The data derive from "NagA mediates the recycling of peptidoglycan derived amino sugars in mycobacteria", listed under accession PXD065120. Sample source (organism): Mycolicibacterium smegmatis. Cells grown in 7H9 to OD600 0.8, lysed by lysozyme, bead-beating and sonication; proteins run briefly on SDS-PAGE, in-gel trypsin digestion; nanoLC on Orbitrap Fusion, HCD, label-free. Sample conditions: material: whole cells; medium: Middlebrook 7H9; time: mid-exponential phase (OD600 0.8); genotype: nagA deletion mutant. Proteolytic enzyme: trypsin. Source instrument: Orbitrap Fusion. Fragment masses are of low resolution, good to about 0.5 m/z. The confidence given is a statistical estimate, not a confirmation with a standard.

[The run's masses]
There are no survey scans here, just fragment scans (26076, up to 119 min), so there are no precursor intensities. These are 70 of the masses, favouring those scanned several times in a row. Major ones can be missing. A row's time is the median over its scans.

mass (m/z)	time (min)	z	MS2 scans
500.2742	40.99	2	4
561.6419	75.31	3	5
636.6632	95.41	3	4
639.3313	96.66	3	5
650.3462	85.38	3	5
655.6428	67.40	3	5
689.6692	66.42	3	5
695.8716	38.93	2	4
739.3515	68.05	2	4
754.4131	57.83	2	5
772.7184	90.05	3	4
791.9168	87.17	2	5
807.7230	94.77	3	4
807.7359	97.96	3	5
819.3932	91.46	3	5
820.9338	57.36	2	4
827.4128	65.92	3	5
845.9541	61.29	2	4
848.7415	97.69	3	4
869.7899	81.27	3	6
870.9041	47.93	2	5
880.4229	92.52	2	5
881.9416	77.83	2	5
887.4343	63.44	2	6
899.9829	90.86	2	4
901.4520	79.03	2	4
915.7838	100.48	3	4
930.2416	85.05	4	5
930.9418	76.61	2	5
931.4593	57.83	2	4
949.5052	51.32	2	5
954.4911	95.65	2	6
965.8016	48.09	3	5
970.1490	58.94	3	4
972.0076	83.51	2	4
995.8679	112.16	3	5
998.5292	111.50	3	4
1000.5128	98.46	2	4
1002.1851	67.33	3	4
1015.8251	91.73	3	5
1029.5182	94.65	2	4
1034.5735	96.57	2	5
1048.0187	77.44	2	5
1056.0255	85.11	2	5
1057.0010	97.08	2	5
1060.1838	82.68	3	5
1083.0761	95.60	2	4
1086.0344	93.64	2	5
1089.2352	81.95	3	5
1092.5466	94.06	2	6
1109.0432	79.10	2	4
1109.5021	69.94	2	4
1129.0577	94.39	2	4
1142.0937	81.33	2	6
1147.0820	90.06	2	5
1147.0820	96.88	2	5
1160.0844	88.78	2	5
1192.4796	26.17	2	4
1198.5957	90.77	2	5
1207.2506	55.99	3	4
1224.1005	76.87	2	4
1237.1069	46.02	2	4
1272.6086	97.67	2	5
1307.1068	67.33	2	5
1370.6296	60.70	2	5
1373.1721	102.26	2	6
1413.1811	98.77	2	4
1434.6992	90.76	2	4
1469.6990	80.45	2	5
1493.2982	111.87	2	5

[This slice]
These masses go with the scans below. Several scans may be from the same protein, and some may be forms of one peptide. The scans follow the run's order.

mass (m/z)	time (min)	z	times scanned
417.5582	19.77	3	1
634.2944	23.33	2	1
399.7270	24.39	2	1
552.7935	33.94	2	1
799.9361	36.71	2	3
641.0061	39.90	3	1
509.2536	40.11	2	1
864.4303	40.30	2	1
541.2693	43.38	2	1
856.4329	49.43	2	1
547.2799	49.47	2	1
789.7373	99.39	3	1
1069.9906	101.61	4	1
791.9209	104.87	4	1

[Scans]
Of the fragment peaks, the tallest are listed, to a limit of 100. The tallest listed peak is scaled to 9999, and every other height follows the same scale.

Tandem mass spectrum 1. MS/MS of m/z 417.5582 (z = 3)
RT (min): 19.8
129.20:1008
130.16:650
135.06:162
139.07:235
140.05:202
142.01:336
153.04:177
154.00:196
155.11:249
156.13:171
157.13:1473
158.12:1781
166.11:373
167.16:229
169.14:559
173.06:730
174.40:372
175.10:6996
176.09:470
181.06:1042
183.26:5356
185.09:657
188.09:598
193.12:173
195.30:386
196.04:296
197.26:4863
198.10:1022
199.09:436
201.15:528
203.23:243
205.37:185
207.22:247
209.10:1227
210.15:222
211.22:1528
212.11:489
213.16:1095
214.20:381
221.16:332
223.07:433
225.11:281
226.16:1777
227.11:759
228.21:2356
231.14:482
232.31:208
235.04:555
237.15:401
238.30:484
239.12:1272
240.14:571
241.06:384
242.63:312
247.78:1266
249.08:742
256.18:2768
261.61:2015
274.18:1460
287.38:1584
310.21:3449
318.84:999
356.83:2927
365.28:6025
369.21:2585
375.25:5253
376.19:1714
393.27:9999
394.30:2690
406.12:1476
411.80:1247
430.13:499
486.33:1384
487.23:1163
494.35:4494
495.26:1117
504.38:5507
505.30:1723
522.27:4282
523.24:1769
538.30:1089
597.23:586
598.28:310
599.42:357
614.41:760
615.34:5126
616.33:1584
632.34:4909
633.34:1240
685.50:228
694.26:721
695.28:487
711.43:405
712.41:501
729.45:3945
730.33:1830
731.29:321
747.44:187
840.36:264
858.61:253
Top candidate: RVHEPQETVR, probability 99%
From: CTP synthase (pyrG, A0QYQ7)
Fragment matches:
- b3, 393.27
- y1, 175.10
- a3 or y6++, 365.28
- y4, 504.38
- y3, 375.25
- y5, 632.34
- b3++, 197.26
- b4, 522.27
- y6, 729.45
- b5++, 310.21
- b2, 256.18
- b3 isotope, 394.30
- a2, 228.21
- b4++, 261.61
- y6 isotope, 730.33
- y1-NH3, 158.12
- b4 isotope, 523.24
- y1-H2O, 157.13
- y2, 274.18
- b2-NH3, 239.12
- precursor-H2O+++, 411.80
- y5 isotope, 633.34
- b6, 747.44

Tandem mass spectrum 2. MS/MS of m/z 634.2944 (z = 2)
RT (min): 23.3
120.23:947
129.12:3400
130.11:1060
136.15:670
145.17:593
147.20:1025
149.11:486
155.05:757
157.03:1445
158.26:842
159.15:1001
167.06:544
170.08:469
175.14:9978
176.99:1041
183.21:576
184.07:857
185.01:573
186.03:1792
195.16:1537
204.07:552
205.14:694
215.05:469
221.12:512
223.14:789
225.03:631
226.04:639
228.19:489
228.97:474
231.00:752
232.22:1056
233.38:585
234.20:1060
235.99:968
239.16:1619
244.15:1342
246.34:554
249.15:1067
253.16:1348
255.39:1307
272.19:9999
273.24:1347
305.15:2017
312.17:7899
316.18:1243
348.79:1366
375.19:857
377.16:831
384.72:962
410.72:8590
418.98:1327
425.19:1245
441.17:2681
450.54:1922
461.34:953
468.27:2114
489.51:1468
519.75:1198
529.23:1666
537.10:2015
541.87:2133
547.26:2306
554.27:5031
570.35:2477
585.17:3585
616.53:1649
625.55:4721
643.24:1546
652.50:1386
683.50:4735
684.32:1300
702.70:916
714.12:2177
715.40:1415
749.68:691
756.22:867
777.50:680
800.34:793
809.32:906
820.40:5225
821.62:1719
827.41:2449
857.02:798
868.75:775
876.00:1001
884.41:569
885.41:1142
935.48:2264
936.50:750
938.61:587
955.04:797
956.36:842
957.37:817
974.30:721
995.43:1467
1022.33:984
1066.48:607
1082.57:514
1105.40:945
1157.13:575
Top candidate: AGGFDHELEHR, probability 99%
From: Acyl-CoA dehydrogenase (MSMEI_3175, I7FLM8)
Fragment matches:
- y1, 175.14
- y6++, 410.72
- y2, 312.17
- y6, 820.40
- y4, 554.27
- y5, 683.50
- precursor-H2O++, 625.55
- b6, 585.17
- b2, 129.12
- y3, 441.17
- y9++, 570.35
- b8, 827.41
- y7, 935.48
- y8++, 541.87
- y7++, 468.27
- a4, 305.15
- b3, 186.03
- y1-H2O, 157.03
- y5 isotope, 684.32
- b8-H2O, 809.32
- b9, 956.36
- y7 isotope, 936.50
- y8, 1082.57

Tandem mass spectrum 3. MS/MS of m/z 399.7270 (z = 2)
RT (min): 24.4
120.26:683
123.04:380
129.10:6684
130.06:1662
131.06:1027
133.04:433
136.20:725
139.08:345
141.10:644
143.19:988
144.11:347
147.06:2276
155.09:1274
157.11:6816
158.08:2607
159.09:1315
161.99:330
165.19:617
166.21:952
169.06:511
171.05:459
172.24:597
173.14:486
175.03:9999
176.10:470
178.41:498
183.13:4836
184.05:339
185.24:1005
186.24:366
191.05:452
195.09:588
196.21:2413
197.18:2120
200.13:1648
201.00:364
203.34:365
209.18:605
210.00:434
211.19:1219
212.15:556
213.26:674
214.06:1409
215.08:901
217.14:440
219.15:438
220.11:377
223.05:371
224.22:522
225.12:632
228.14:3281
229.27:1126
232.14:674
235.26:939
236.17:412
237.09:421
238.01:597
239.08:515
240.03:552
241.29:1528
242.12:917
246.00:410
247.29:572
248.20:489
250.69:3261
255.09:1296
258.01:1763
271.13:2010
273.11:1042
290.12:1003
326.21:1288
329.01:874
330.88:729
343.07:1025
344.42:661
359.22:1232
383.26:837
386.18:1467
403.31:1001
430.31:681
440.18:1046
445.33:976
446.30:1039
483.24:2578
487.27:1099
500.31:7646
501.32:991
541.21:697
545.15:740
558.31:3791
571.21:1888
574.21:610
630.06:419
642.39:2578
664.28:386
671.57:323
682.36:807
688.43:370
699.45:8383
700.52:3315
Top candidate: VGAAPLDR, probability 99%
From: Acyl-CoA dehydrogenase (MSMEI_3175, I7FLM8)
Fragment matches:
- y1, 175.03
- y7, 699.45
- y4, 500.31
- b2, 157.11
- a2, 129.10
- y7 isotope, 700.52
- b3, 228.14
- y4++, 250.69
- y4-NH3, 483.24
- y6, 642.39
- y5, 571.21
- a3, 200.13
- y3-NH3, 386.18
- y2-NH3, 273.11
- y2, 290.12
- y3, 403.31
- y4 isotope, 501.32
- y7-NH3, 682.36
- b2-H2O, 139.08

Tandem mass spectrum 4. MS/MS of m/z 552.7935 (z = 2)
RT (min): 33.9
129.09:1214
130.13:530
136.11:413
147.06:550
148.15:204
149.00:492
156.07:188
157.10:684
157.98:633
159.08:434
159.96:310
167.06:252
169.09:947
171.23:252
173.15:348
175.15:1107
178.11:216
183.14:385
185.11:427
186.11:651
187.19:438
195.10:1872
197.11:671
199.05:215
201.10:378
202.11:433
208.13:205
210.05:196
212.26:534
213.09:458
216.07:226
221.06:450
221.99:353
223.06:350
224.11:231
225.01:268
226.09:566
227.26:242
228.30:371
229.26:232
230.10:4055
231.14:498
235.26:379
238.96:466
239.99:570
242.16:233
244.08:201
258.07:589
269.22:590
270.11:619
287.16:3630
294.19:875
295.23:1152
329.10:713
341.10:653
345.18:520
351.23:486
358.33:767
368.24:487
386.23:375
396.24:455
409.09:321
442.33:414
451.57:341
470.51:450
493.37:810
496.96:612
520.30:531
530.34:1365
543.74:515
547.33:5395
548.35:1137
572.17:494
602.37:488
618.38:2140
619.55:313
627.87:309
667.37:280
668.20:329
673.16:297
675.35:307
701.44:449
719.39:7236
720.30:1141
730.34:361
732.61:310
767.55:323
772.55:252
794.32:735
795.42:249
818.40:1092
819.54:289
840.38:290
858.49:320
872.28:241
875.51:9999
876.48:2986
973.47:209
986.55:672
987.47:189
Top candidate: TQGVTAPAGFR, probability 99%
From: Arginine biosynthesis bifunctional protein ArgJ (argJ, A0QYT1)
Fragment matches:
- y9, 875.51
- y7, 719.39
- y5, 547.33
- b2, 230.10
- b3, 287.16
- y9 isotope, 876.48
- y6, 618.38
- y5-NH3 or a6, 530.34
- y7 isotope, 720.30
- y5 isotope, 548.35
- y1, 175.15
- y8, 818.40
- y10-H2O++, 493.37
- a4, 358.33
- y1-H2O, 157.10
- y10-NH3, 986.55
- b3-NH3, 270.11
- b3-H2O, 269.22
- b4-H2O, 368.24
- y7-H2O, 701.44
- a2, 202.11
- b4, 386.23
- y9-NH3, 858.49
- y6 isotope, 619.55
- y8 isotope, 819.54
- y10-NH3 isotope, 987.47

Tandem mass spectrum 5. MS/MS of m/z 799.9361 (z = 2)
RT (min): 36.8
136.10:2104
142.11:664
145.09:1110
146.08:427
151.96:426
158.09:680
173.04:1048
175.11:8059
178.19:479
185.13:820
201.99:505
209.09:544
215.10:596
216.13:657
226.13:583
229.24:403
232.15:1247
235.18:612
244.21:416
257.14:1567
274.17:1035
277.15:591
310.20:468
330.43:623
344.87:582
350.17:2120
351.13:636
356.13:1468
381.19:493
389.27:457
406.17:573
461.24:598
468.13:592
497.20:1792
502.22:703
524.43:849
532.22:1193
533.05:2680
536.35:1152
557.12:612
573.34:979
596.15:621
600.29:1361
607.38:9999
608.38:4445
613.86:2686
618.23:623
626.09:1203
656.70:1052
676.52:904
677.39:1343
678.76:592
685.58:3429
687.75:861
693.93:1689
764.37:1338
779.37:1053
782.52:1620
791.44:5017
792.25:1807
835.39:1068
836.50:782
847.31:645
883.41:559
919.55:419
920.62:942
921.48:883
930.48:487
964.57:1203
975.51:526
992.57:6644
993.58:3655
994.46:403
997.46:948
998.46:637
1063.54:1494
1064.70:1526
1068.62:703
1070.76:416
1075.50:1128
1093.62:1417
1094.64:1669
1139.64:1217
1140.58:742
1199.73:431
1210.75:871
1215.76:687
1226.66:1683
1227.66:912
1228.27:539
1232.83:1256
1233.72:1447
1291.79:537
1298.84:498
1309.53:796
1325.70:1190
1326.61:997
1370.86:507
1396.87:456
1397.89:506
Top candidate: VLHREELDAYVVR, probability 99%
From: CTP synthase (pyrG, A0QYQ7)
Fragment matches:
- y5, 607.38
- y1, 175.11
- b8, 992.57
- y5 isotope, 608.38
- b8 isotope, 993.58
- b10++, 613.86
- b3, 350.17
- Y immonium, 136.10
- y11++, 693.93
- b10, 1226.66
- y2-NH3, 257.14
- b9, 1063.54
- y9, 1093.62
- b6, 764.37
- y8, 964.57
- b11, 1325.70
- y4, 536.35
- y7, 835.39
- y2, 274.17
- b11 isotope, 1326.61
- b10 isotope, 1227.66
- a2, 185.13
- y1-NH3, 158.09
- b3 isotope, 351.13
- b8-NH3, 975.51
- a12, 1396.87

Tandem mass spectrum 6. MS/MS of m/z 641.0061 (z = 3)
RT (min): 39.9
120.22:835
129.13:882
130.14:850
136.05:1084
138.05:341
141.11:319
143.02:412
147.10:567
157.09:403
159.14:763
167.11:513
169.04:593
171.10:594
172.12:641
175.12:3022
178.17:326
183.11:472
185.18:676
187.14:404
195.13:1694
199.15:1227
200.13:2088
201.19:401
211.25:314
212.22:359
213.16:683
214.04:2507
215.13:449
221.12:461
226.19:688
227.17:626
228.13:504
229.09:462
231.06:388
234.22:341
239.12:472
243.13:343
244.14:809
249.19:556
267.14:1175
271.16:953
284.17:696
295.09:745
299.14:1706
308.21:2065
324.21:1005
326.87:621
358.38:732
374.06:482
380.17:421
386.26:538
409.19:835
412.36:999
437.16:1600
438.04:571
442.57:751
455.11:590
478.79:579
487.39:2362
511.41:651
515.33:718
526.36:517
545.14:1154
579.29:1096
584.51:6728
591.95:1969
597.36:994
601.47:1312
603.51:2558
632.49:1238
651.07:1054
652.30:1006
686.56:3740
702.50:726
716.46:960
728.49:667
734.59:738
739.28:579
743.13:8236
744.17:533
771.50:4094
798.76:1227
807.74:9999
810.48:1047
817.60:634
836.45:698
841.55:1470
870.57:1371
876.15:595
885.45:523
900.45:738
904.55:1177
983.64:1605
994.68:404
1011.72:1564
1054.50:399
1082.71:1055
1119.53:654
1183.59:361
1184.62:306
Top candidate: IGHEIAVIDRDATAFHR, probability 99%
From: Trk system potassium uptake protein TrkA (MSMEG_2771, A0QW14)
Fragment matches:
- y14++, 807.74
- y13++, 743.13
- y15+++, 584.51
- y12++, 686.56
- y1, 175.12
- y16+++ or b6-H2O, 603.51
- y8++, 487.39
- b3, 308.21
- b4, 437.16
- y10++ or b11-H2O++, 601.47
- y16++, 904.55
- y9++, 545.14
- y11++, 651.07
- F immonium, 120.22
- y7++ or a4, 409.19
- y15++, 876.15
- b2, 171.10
- b4 isotope, 438.04
- a2, 143.02

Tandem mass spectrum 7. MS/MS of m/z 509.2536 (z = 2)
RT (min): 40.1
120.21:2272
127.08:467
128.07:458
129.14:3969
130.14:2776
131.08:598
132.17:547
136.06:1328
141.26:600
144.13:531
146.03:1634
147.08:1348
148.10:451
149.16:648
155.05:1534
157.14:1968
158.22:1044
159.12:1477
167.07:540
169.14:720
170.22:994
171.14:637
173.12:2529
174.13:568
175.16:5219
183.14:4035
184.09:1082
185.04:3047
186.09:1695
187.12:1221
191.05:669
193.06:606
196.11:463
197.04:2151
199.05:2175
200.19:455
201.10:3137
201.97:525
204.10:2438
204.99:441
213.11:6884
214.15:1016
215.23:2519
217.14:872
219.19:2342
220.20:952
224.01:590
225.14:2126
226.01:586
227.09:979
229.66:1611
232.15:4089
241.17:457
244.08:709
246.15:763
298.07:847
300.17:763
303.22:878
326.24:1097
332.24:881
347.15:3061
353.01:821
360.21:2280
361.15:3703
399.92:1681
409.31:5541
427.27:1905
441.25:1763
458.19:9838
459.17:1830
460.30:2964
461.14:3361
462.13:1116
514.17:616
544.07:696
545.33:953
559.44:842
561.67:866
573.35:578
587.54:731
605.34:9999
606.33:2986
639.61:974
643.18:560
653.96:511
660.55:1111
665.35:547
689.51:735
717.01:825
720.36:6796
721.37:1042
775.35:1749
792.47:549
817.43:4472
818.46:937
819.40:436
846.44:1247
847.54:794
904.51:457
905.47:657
Top candidate: LSPDFPGER, probability 99%
From: Trk system potassium uptake protein TrkA (MSMEG_2771, A0QW14)
Fragment matches:
- y5, 605.34
- y4, 458.19
- y6, 720.36
- y7++, 409.31
- y1, 175.16
- y7, 817.43
- b2-H2O, 183.14
- y3, 361.15
- b2, 201.10
- y5 isotope, 606.33
- a2, 173.12
- F immonium, 120.21
- y1-H2O, 157.14
- y4 isotope, 459.17
- y4-NH3, 441.25
- y4++, 229.66
- y6 isotope, 721.37
- y7 isotope, 818.46
- y5++, 303.22
- b3, 298.07
- y8, 904.51

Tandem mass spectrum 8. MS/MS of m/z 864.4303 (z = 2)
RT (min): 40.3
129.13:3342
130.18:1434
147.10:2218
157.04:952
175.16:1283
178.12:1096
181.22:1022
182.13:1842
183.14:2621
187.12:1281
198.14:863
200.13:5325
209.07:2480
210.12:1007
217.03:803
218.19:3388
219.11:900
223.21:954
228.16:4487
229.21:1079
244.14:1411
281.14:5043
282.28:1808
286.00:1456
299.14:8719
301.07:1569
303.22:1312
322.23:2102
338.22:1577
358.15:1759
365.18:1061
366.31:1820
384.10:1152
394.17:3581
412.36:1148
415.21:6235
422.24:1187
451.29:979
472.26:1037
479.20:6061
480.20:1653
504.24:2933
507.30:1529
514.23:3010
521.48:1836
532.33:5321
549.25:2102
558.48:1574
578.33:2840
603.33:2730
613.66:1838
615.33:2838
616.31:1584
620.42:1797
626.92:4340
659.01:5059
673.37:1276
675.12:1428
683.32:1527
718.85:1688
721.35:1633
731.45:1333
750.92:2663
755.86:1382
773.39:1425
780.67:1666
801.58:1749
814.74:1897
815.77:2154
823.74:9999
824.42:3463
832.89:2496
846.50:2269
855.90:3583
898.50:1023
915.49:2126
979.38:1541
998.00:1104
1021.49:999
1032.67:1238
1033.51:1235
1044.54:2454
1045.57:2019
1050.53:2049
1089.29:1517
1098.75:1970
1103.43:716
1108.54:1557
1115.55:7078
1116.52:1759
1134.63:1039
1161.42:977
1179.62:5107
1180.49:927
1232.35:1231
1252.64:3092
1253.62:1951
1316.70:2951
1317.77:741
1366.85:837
Top candidate: QVALHAENWTVGGM(ox)AK, probability 99%
From: Arginine biosynthesis bifunctional protein ArgJ (argJ, A0QYT1)
Fragment matches:
- b3, 299.14
- y5, 479.20
- a2, 200.13
- b5-NH3, 532.33
- y11, 1179.62
- y12++, 659.01
- b3-H2O, 281.14
- b2, 228.16
- y2, 218.19
- y1-H2O, 129.13
- y12, 1316.70
- y6, 578.33
- b6-NH3, 603.33
- y14++, 750.92
- y1, 147.10
- b5, 549.25
- b6, 620.42
- y5 isotope, 480.20
- a7, 721.35
- y10, 1108.54
- y9, 979.38
- b7-H2O, 731.45
- y4, 422.24
- b4, 412.36
- y3, 365.18
- y11 isotope, 1180.49
- y12 isotope, 1317.77

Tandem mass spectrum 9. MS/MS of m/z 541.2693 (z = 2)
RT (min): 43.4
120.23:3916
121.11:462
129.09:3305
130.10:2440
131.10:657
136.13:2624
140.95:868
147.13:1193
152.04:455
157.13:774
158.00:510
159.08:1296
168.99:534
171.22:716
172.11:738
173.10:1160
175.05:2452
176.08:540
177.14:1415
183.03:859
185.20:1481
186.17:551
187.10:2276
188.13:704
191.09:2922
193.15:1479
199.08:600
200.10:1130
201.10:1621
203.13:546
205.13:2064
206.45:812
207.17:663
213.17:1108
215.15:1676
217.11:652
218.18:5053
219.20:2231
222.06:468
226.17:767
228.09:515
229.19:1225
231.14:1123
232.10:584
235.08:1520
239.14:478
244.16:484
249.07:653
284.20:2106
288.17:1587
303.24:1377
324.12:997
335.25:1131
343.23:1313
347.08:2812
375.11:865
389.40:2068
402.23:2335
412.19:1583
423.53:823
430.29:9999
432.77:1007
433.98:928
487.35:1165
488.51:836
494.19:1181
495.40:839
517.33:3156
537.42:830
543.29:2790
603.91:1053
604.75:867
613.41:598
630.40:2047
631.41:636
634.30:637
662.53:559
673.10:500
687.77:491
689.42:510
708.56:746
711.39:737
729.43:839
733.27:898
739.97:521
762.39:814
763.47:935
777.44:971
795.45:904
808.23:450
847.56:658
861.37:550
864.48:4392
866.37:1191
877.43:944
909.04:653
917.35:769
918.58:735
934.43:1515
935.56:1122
Top candidate: FGNGYLPDAK, probability 99%
From: Trk system potassium uptake protein TrkA (MSMEG_2771, A0QW14)
Fragment matches:
- y4, 430.29
- y2, 218.18
- b8, 864.48
- y1-H2O, 129.09
- y5, 543.29
- Y immonium, 136.13
- b2-H2O, 187.10
- b2, 205.13
- y9, 934.43
- a2, 177.14
- y1, 147.13
- y9 isotope, 935.56
- y8, 877.43
- y7, 763.47
- b6-H2O, 634.30
- y6-NH3, 689.42

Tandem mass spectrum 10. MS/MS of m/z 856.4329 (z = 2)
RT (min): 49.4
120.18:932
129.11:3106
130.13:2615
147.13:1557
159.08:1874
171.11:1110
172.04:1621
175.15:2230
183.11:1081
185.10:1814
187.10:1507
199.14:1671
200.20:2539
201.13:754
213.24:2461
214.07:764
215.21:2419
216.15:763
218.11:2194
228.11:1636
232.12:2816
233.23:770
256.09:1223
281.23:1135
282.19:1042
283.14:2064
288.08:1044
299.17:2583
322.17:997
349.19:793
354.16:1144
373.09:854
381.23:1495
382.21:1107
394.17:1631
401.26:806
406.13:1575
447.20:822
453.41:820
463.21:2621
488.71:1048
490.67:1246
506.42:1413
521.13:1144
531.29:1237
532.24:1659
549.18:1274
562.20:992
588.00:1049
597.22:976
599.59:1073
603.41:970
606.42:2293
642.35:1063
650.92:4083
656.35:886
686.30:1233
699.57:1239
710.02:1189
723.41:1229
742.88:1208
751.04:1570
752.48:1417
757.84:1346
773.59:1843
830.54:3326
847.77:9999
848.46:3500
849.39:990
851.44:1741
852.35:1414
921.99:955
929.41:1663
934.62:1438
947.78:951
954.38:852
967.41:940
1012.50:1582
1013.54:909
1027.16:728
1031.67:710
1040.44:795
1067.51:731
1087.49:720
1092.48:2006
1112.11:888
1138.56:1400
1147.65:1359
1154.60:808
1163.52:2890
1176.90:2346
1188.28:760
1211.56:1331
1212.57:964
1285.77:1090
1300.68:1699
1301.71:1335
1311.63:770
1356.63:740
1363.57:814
Against scan 8, this peptide measures about 15.99 Da lighter. The peaks in common include scan 8's b2, b3, b5, y1 and y2. Shifted by that mass: that scan's y3 to 349.19, y4 to 406.13, y5 to 463.21, y6 to 562.20, y10 to 1092.48.
Top candidate: QVALHAENWTVGGMAK, probability 99%
From: Arginine biosynthesis bifunctional protein ArgJ (argJ, A0QYT1)
Fragment matches:
- precursor-H2O++, 847.77
- y12++, 650.92
- y1-H2O, 129.11
- y11, 1163.52
- y5, 463.21
- b3, 299.17
- a2 or y2-H2O, 200.20
- y2, 218.11
- y10, 1092.48
- W immonium, 159.08
- y12, 1300.68
- b5-NH3, 532.24
- b2, 228.11
- b4-H2O, 394.17
- y4, 406.13
- y1, 147.13
- y12 isotope, 1301.71
- b5, 549.18
- b5-H2O, 531.29
- y14++, 742.88
- b3-H2O, 281.23
- y6, 562.20
- y8, 849.39
- b13, 1363.57
- y3, 349.19
- b9-H2O, 1031.67

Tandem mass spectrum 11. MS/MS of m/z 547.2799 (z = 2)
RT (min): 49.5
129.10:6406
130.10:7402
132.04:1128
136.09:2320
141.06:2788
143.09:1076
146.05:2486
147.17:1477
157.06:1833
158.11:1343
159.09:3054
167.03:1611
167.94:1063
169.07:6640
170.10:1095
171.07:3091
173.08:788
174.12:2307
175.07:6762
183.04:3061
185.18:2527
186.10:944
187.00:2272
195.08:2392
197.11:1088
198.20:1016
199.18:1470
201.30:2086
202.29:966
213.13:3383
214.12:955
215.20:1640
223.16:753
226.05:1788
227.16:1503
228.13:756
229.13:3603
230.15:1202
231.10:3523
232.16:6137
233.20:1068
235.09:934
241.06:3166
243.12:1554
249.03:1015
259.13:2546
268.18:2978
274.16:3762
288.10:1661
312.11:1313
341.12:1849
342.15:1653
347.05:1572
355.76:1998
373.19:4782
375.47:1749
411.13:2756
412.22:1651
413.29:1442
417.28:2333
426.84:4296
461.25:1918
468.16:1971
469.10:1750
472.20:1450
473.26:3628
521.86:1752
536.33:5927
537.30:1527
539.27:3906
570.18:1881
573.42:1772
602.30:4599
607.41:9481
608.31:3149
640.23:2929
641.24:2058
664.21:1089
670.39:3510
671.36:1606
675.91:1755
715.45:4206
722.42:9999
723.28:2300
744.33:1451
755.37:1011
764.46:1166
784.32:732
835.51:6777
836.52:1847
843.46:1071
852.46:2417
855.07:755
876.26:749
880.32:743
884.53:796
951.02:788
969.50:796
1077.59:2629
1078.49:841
Relative to scan 5, the neutral mass is about 505.31 Da lighter. Recurring here: that scan's y1, y2, y4, y5 and y7. Shifted by that mass: that scan's b6 to 259.13 (b2 here).
Top candidate: EELDAYVVR, probability 99%
From: CTP synthase (pyrG, A0QYQ7)
Fragment matches:
- y6, 722.42
- y5, 607.41
- y7, 835.51
- y1, 175.07
- y4, 536.33
- y3, 373.19
- y2, 274.16
- a2, 231.10
- b2-H2O, 241.06
- y5 isotope, 608.31
- b2, 259.13
- Y immonium, 136.09
- y6 isotope, 723.28
- y7 isotope, 836.52
- y4 isotope, 537.30

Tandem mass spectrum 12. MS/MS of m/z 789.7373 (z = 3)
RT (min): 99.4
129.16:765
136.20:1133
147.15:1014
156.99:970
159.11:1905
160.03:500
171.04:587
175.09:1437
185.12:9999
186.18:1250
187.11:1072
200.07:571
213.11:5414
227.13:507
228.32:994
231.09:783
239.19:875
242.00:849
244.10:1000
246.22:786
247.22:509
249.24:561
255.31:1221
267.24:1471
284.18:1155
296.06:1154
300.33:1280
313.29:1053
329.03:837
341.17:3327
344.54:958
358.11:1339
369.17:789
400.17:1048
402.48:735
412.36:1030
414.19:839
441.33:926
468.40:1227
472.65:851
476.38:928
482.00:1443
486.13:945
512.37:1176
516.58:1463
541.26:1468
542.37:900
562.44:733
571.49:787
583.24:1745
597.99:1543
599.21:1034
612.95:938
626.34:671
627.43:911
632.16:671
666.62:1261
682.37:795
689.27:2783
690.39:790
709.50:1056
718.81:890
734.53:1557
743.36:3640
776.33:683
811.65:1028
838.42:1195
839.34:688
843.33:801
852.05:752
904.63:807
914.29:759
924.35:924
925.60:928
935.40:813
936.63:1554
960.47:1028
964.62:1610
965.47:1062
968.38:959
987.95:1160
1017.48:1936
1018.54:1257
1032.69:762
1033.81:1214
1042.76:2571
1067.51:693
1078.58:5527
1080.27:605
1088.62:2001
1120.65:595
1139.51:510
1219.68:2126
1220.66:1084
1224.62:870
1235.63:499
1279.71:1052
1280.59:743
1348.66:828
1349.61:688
Top candidate: VLAGVTEIVHEMAGGLTGGEEAAR, probability 99%
From: Arginine biosynthesis bifunctional protein ArgJ (argJ, A0QYT1)
Fragment matches:
- a2, 185.12
- b2, 213.11
- y15++, 743.36
- b4, 341.17
- y7, 689.27
- y21++, 1042.76
- y13, 1219.68
- y11, 1017.48
- y3++, 159.11
- y19++, 964.62
- b6, 541.26
- y1, 175.09
- y11 isotope, 1018.54
- b3, 284.18
- y13 isotope, 1220.66
- b12, 1279.71
- y10, 960.47
- y14, 1348.66
- y7 isotope, 690.39
- y2, 246.22
- b12 isotope, 1280.59
- y14 isotope, 1349.61
- y6, 632.16
- a11, 1120.65
- b4++, 171.04

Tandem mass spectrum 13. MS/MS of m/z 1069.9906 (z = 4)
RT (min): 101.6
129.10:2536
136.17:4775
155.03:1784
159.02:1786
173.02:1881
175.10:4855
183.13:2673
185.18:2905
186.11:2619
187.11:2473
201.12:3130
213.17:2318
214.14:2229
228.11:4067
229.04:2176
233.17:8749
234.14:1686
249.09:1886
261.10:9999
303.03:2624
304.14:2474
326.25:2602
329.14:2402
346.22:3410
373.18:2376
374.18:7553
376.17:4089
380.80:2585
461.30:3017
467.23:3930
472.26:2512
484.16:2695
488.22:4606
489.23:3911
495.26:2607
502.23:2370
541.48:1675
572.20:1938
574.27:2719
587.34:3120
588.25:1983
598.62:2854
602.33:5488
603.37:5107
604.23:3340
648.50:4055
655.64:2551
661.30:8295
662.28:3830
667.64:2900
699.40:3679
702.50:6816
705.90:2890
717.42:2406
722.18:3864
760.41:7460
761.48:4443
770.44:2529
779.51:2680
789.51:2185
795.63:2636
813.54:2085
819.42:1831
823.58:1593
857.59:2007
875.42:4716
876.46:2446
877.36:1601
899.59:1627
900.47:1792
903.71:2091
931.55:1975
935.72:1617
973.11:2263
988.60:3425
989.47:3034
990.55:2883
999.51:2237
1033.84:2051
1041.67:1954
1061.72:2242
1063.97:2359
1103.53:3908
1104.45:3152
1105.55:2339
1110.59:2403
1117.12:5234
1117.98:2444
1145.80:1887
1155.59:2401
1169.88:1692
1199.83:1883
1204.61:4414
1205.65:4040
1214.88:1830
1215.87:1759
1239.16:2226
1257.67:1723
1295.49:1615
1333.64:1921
Top candidate: LDPYLNVDPGTMNPFQHGEVFVTEDGAETDLDVGHYER, probability 99%
From: CTP synthase (pyrG, A0QYQ7)
Fragment matches:
- y5, 661.30
- y6, 760.41
- b5, 602.33
- y1, 175.10
- Y immonium, 136.17
- y7, 875.42
- y6 isotope, 761.48
- y10, 1204.61
- y10 isotope, 1205.65
- y3, 467.23
- y9, 1103.53
- y5 isotope, 662.28
- y8, 988.60
- y9 isotope, 1104.45
- a2, 201.12
- b3, 326.25
- y6++, 380.80
- y2, 304.14
- y7 isotope, 876.46
- b19++, 1063.97
- y11, 1333.64
- y21++, 1169.88

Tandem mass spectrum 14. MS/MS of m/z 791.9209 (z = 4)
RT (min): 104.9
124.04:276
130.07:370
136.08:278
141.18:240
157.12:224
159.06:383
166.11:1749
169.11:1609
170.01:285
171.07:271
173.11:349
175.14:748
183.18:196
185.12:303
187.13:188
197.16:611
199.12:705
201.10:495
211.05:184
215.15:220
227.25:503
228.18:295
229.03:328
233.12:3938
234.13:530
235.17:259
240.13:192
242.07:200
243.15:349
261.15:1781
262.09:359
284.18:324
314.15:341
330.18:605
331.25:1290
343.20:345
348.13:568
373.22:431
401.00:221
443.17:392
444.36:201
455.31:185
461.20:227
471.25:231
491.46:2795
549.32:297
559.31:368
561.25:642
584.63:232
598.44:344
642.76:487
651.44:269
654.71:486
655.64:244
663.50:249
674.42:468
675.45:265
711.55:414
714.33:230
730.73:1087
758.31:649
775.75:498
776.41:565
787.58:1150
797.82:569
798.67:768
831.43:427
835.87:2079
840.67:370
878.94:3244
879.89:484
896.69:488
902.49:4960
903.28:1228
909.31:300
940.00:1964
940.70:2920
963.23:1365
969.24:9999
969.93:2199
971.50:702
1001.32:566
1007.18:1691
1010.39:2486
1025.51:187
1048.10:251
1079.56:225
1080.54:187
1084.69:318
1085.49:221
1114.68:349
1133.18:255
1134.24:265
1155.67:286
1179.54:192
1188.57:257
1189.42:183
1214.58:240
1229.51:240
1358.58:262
Top candidate: M(ox)LSLAEISDRLEIQQLLVDYSTAIDRR, probability 99%
From: SnoaL-like domain-containing protein (MSMEI_2373, I7G6J1)
Fragment matches:
- y25+++, 969.24
- y23+++, 902.49
- a2, 233.12
- y22+++, 878.94
- y8++, 491.46
- y21+++, 835.87
- y24+++, 940.00
- b2, 261.15
- y2++, 166.11
- y2, 331.25
- precursor-H2O++++, 787.58
- y18+++, 730.73
- y1, 175.14
- b3-H2O, 330.18
- b3, 348.13
- y4, 559.31
- b2-H2O, 243.15
- Y immonium, 136.08
- b4, 461.20

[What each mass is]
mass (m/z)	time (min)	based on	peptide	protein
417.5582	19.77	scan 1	RVHEPQETVR	pyrG
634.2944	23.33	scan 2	AGGFDHELEHR	Acyl-CoA dehydrogenase (I7FLM8)
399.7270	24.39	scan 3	VGAAPLDR	Acyl-CoA dehydrogenase (I7FLM8)
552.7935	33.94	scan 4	TQGVTAPAGFR	argJ
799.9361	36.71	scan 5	VLHREELDAYVVR	pyrG
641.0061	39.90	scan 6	IGHEIAVIDRDATAFHR	Trk system potassium uptake protein TrkA (A0QW14)
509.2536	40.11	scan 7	LSPDFPGER	Trk system potassium uptake protein TrkA (A0QW14)
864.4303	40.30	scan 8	QVALHAENWTVGGM(ox)AK	argJ
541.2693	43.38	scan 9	FGNGYLPDAK	Trk system potassium uptake protein TrkA (A0QW14)
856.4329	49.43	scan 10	QVALHAENWTVGGMAK	argJ
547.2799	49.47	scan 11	EELDAYVVR	pyrG
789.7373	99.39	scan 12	VLAGVTEIVHEMAGGLTGGEEAAR	argJ
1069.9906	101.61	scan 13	LDPYLNVDPGTMNPFQHGEVFVTEDGAETDLDVGHYER	pyrG
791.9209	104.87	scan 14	M(ox)LSLAEISDRLEIQQLLVDYSTAIDRR	SnoaL-like domain-containing protein (I7G6J1)

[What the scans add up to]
- Scans 1, 5, 11 and 13: 4 peptides of CTP synthase (pyrG, A0QYQ7). These scans cover residues 50-87, 265-277 and 297-306 of its 590 residues.
- Scans 2 and 3: 2 peptides of Acyl-CoA dehydrogenase (MSMEI_3175, I7FLM8). These scans cover residues 54-61 and 319-329 of its 406 residues.
- Scans 4, 8, 10 and 12: 3 peptides of Arginine biosynthesis bifunctional protein ArgJ (argJ, A0QYT1). These scans cover residues 8-18, 134-157 and 168-183 of its 398 residues.
- Scans 6, 7 and 9: 3 peptides of Trk system potassium uptake protein TrkA (MSMEG_2771, A0QW14). These scans cover residues 22-47 and 179-188 of its 224 residues.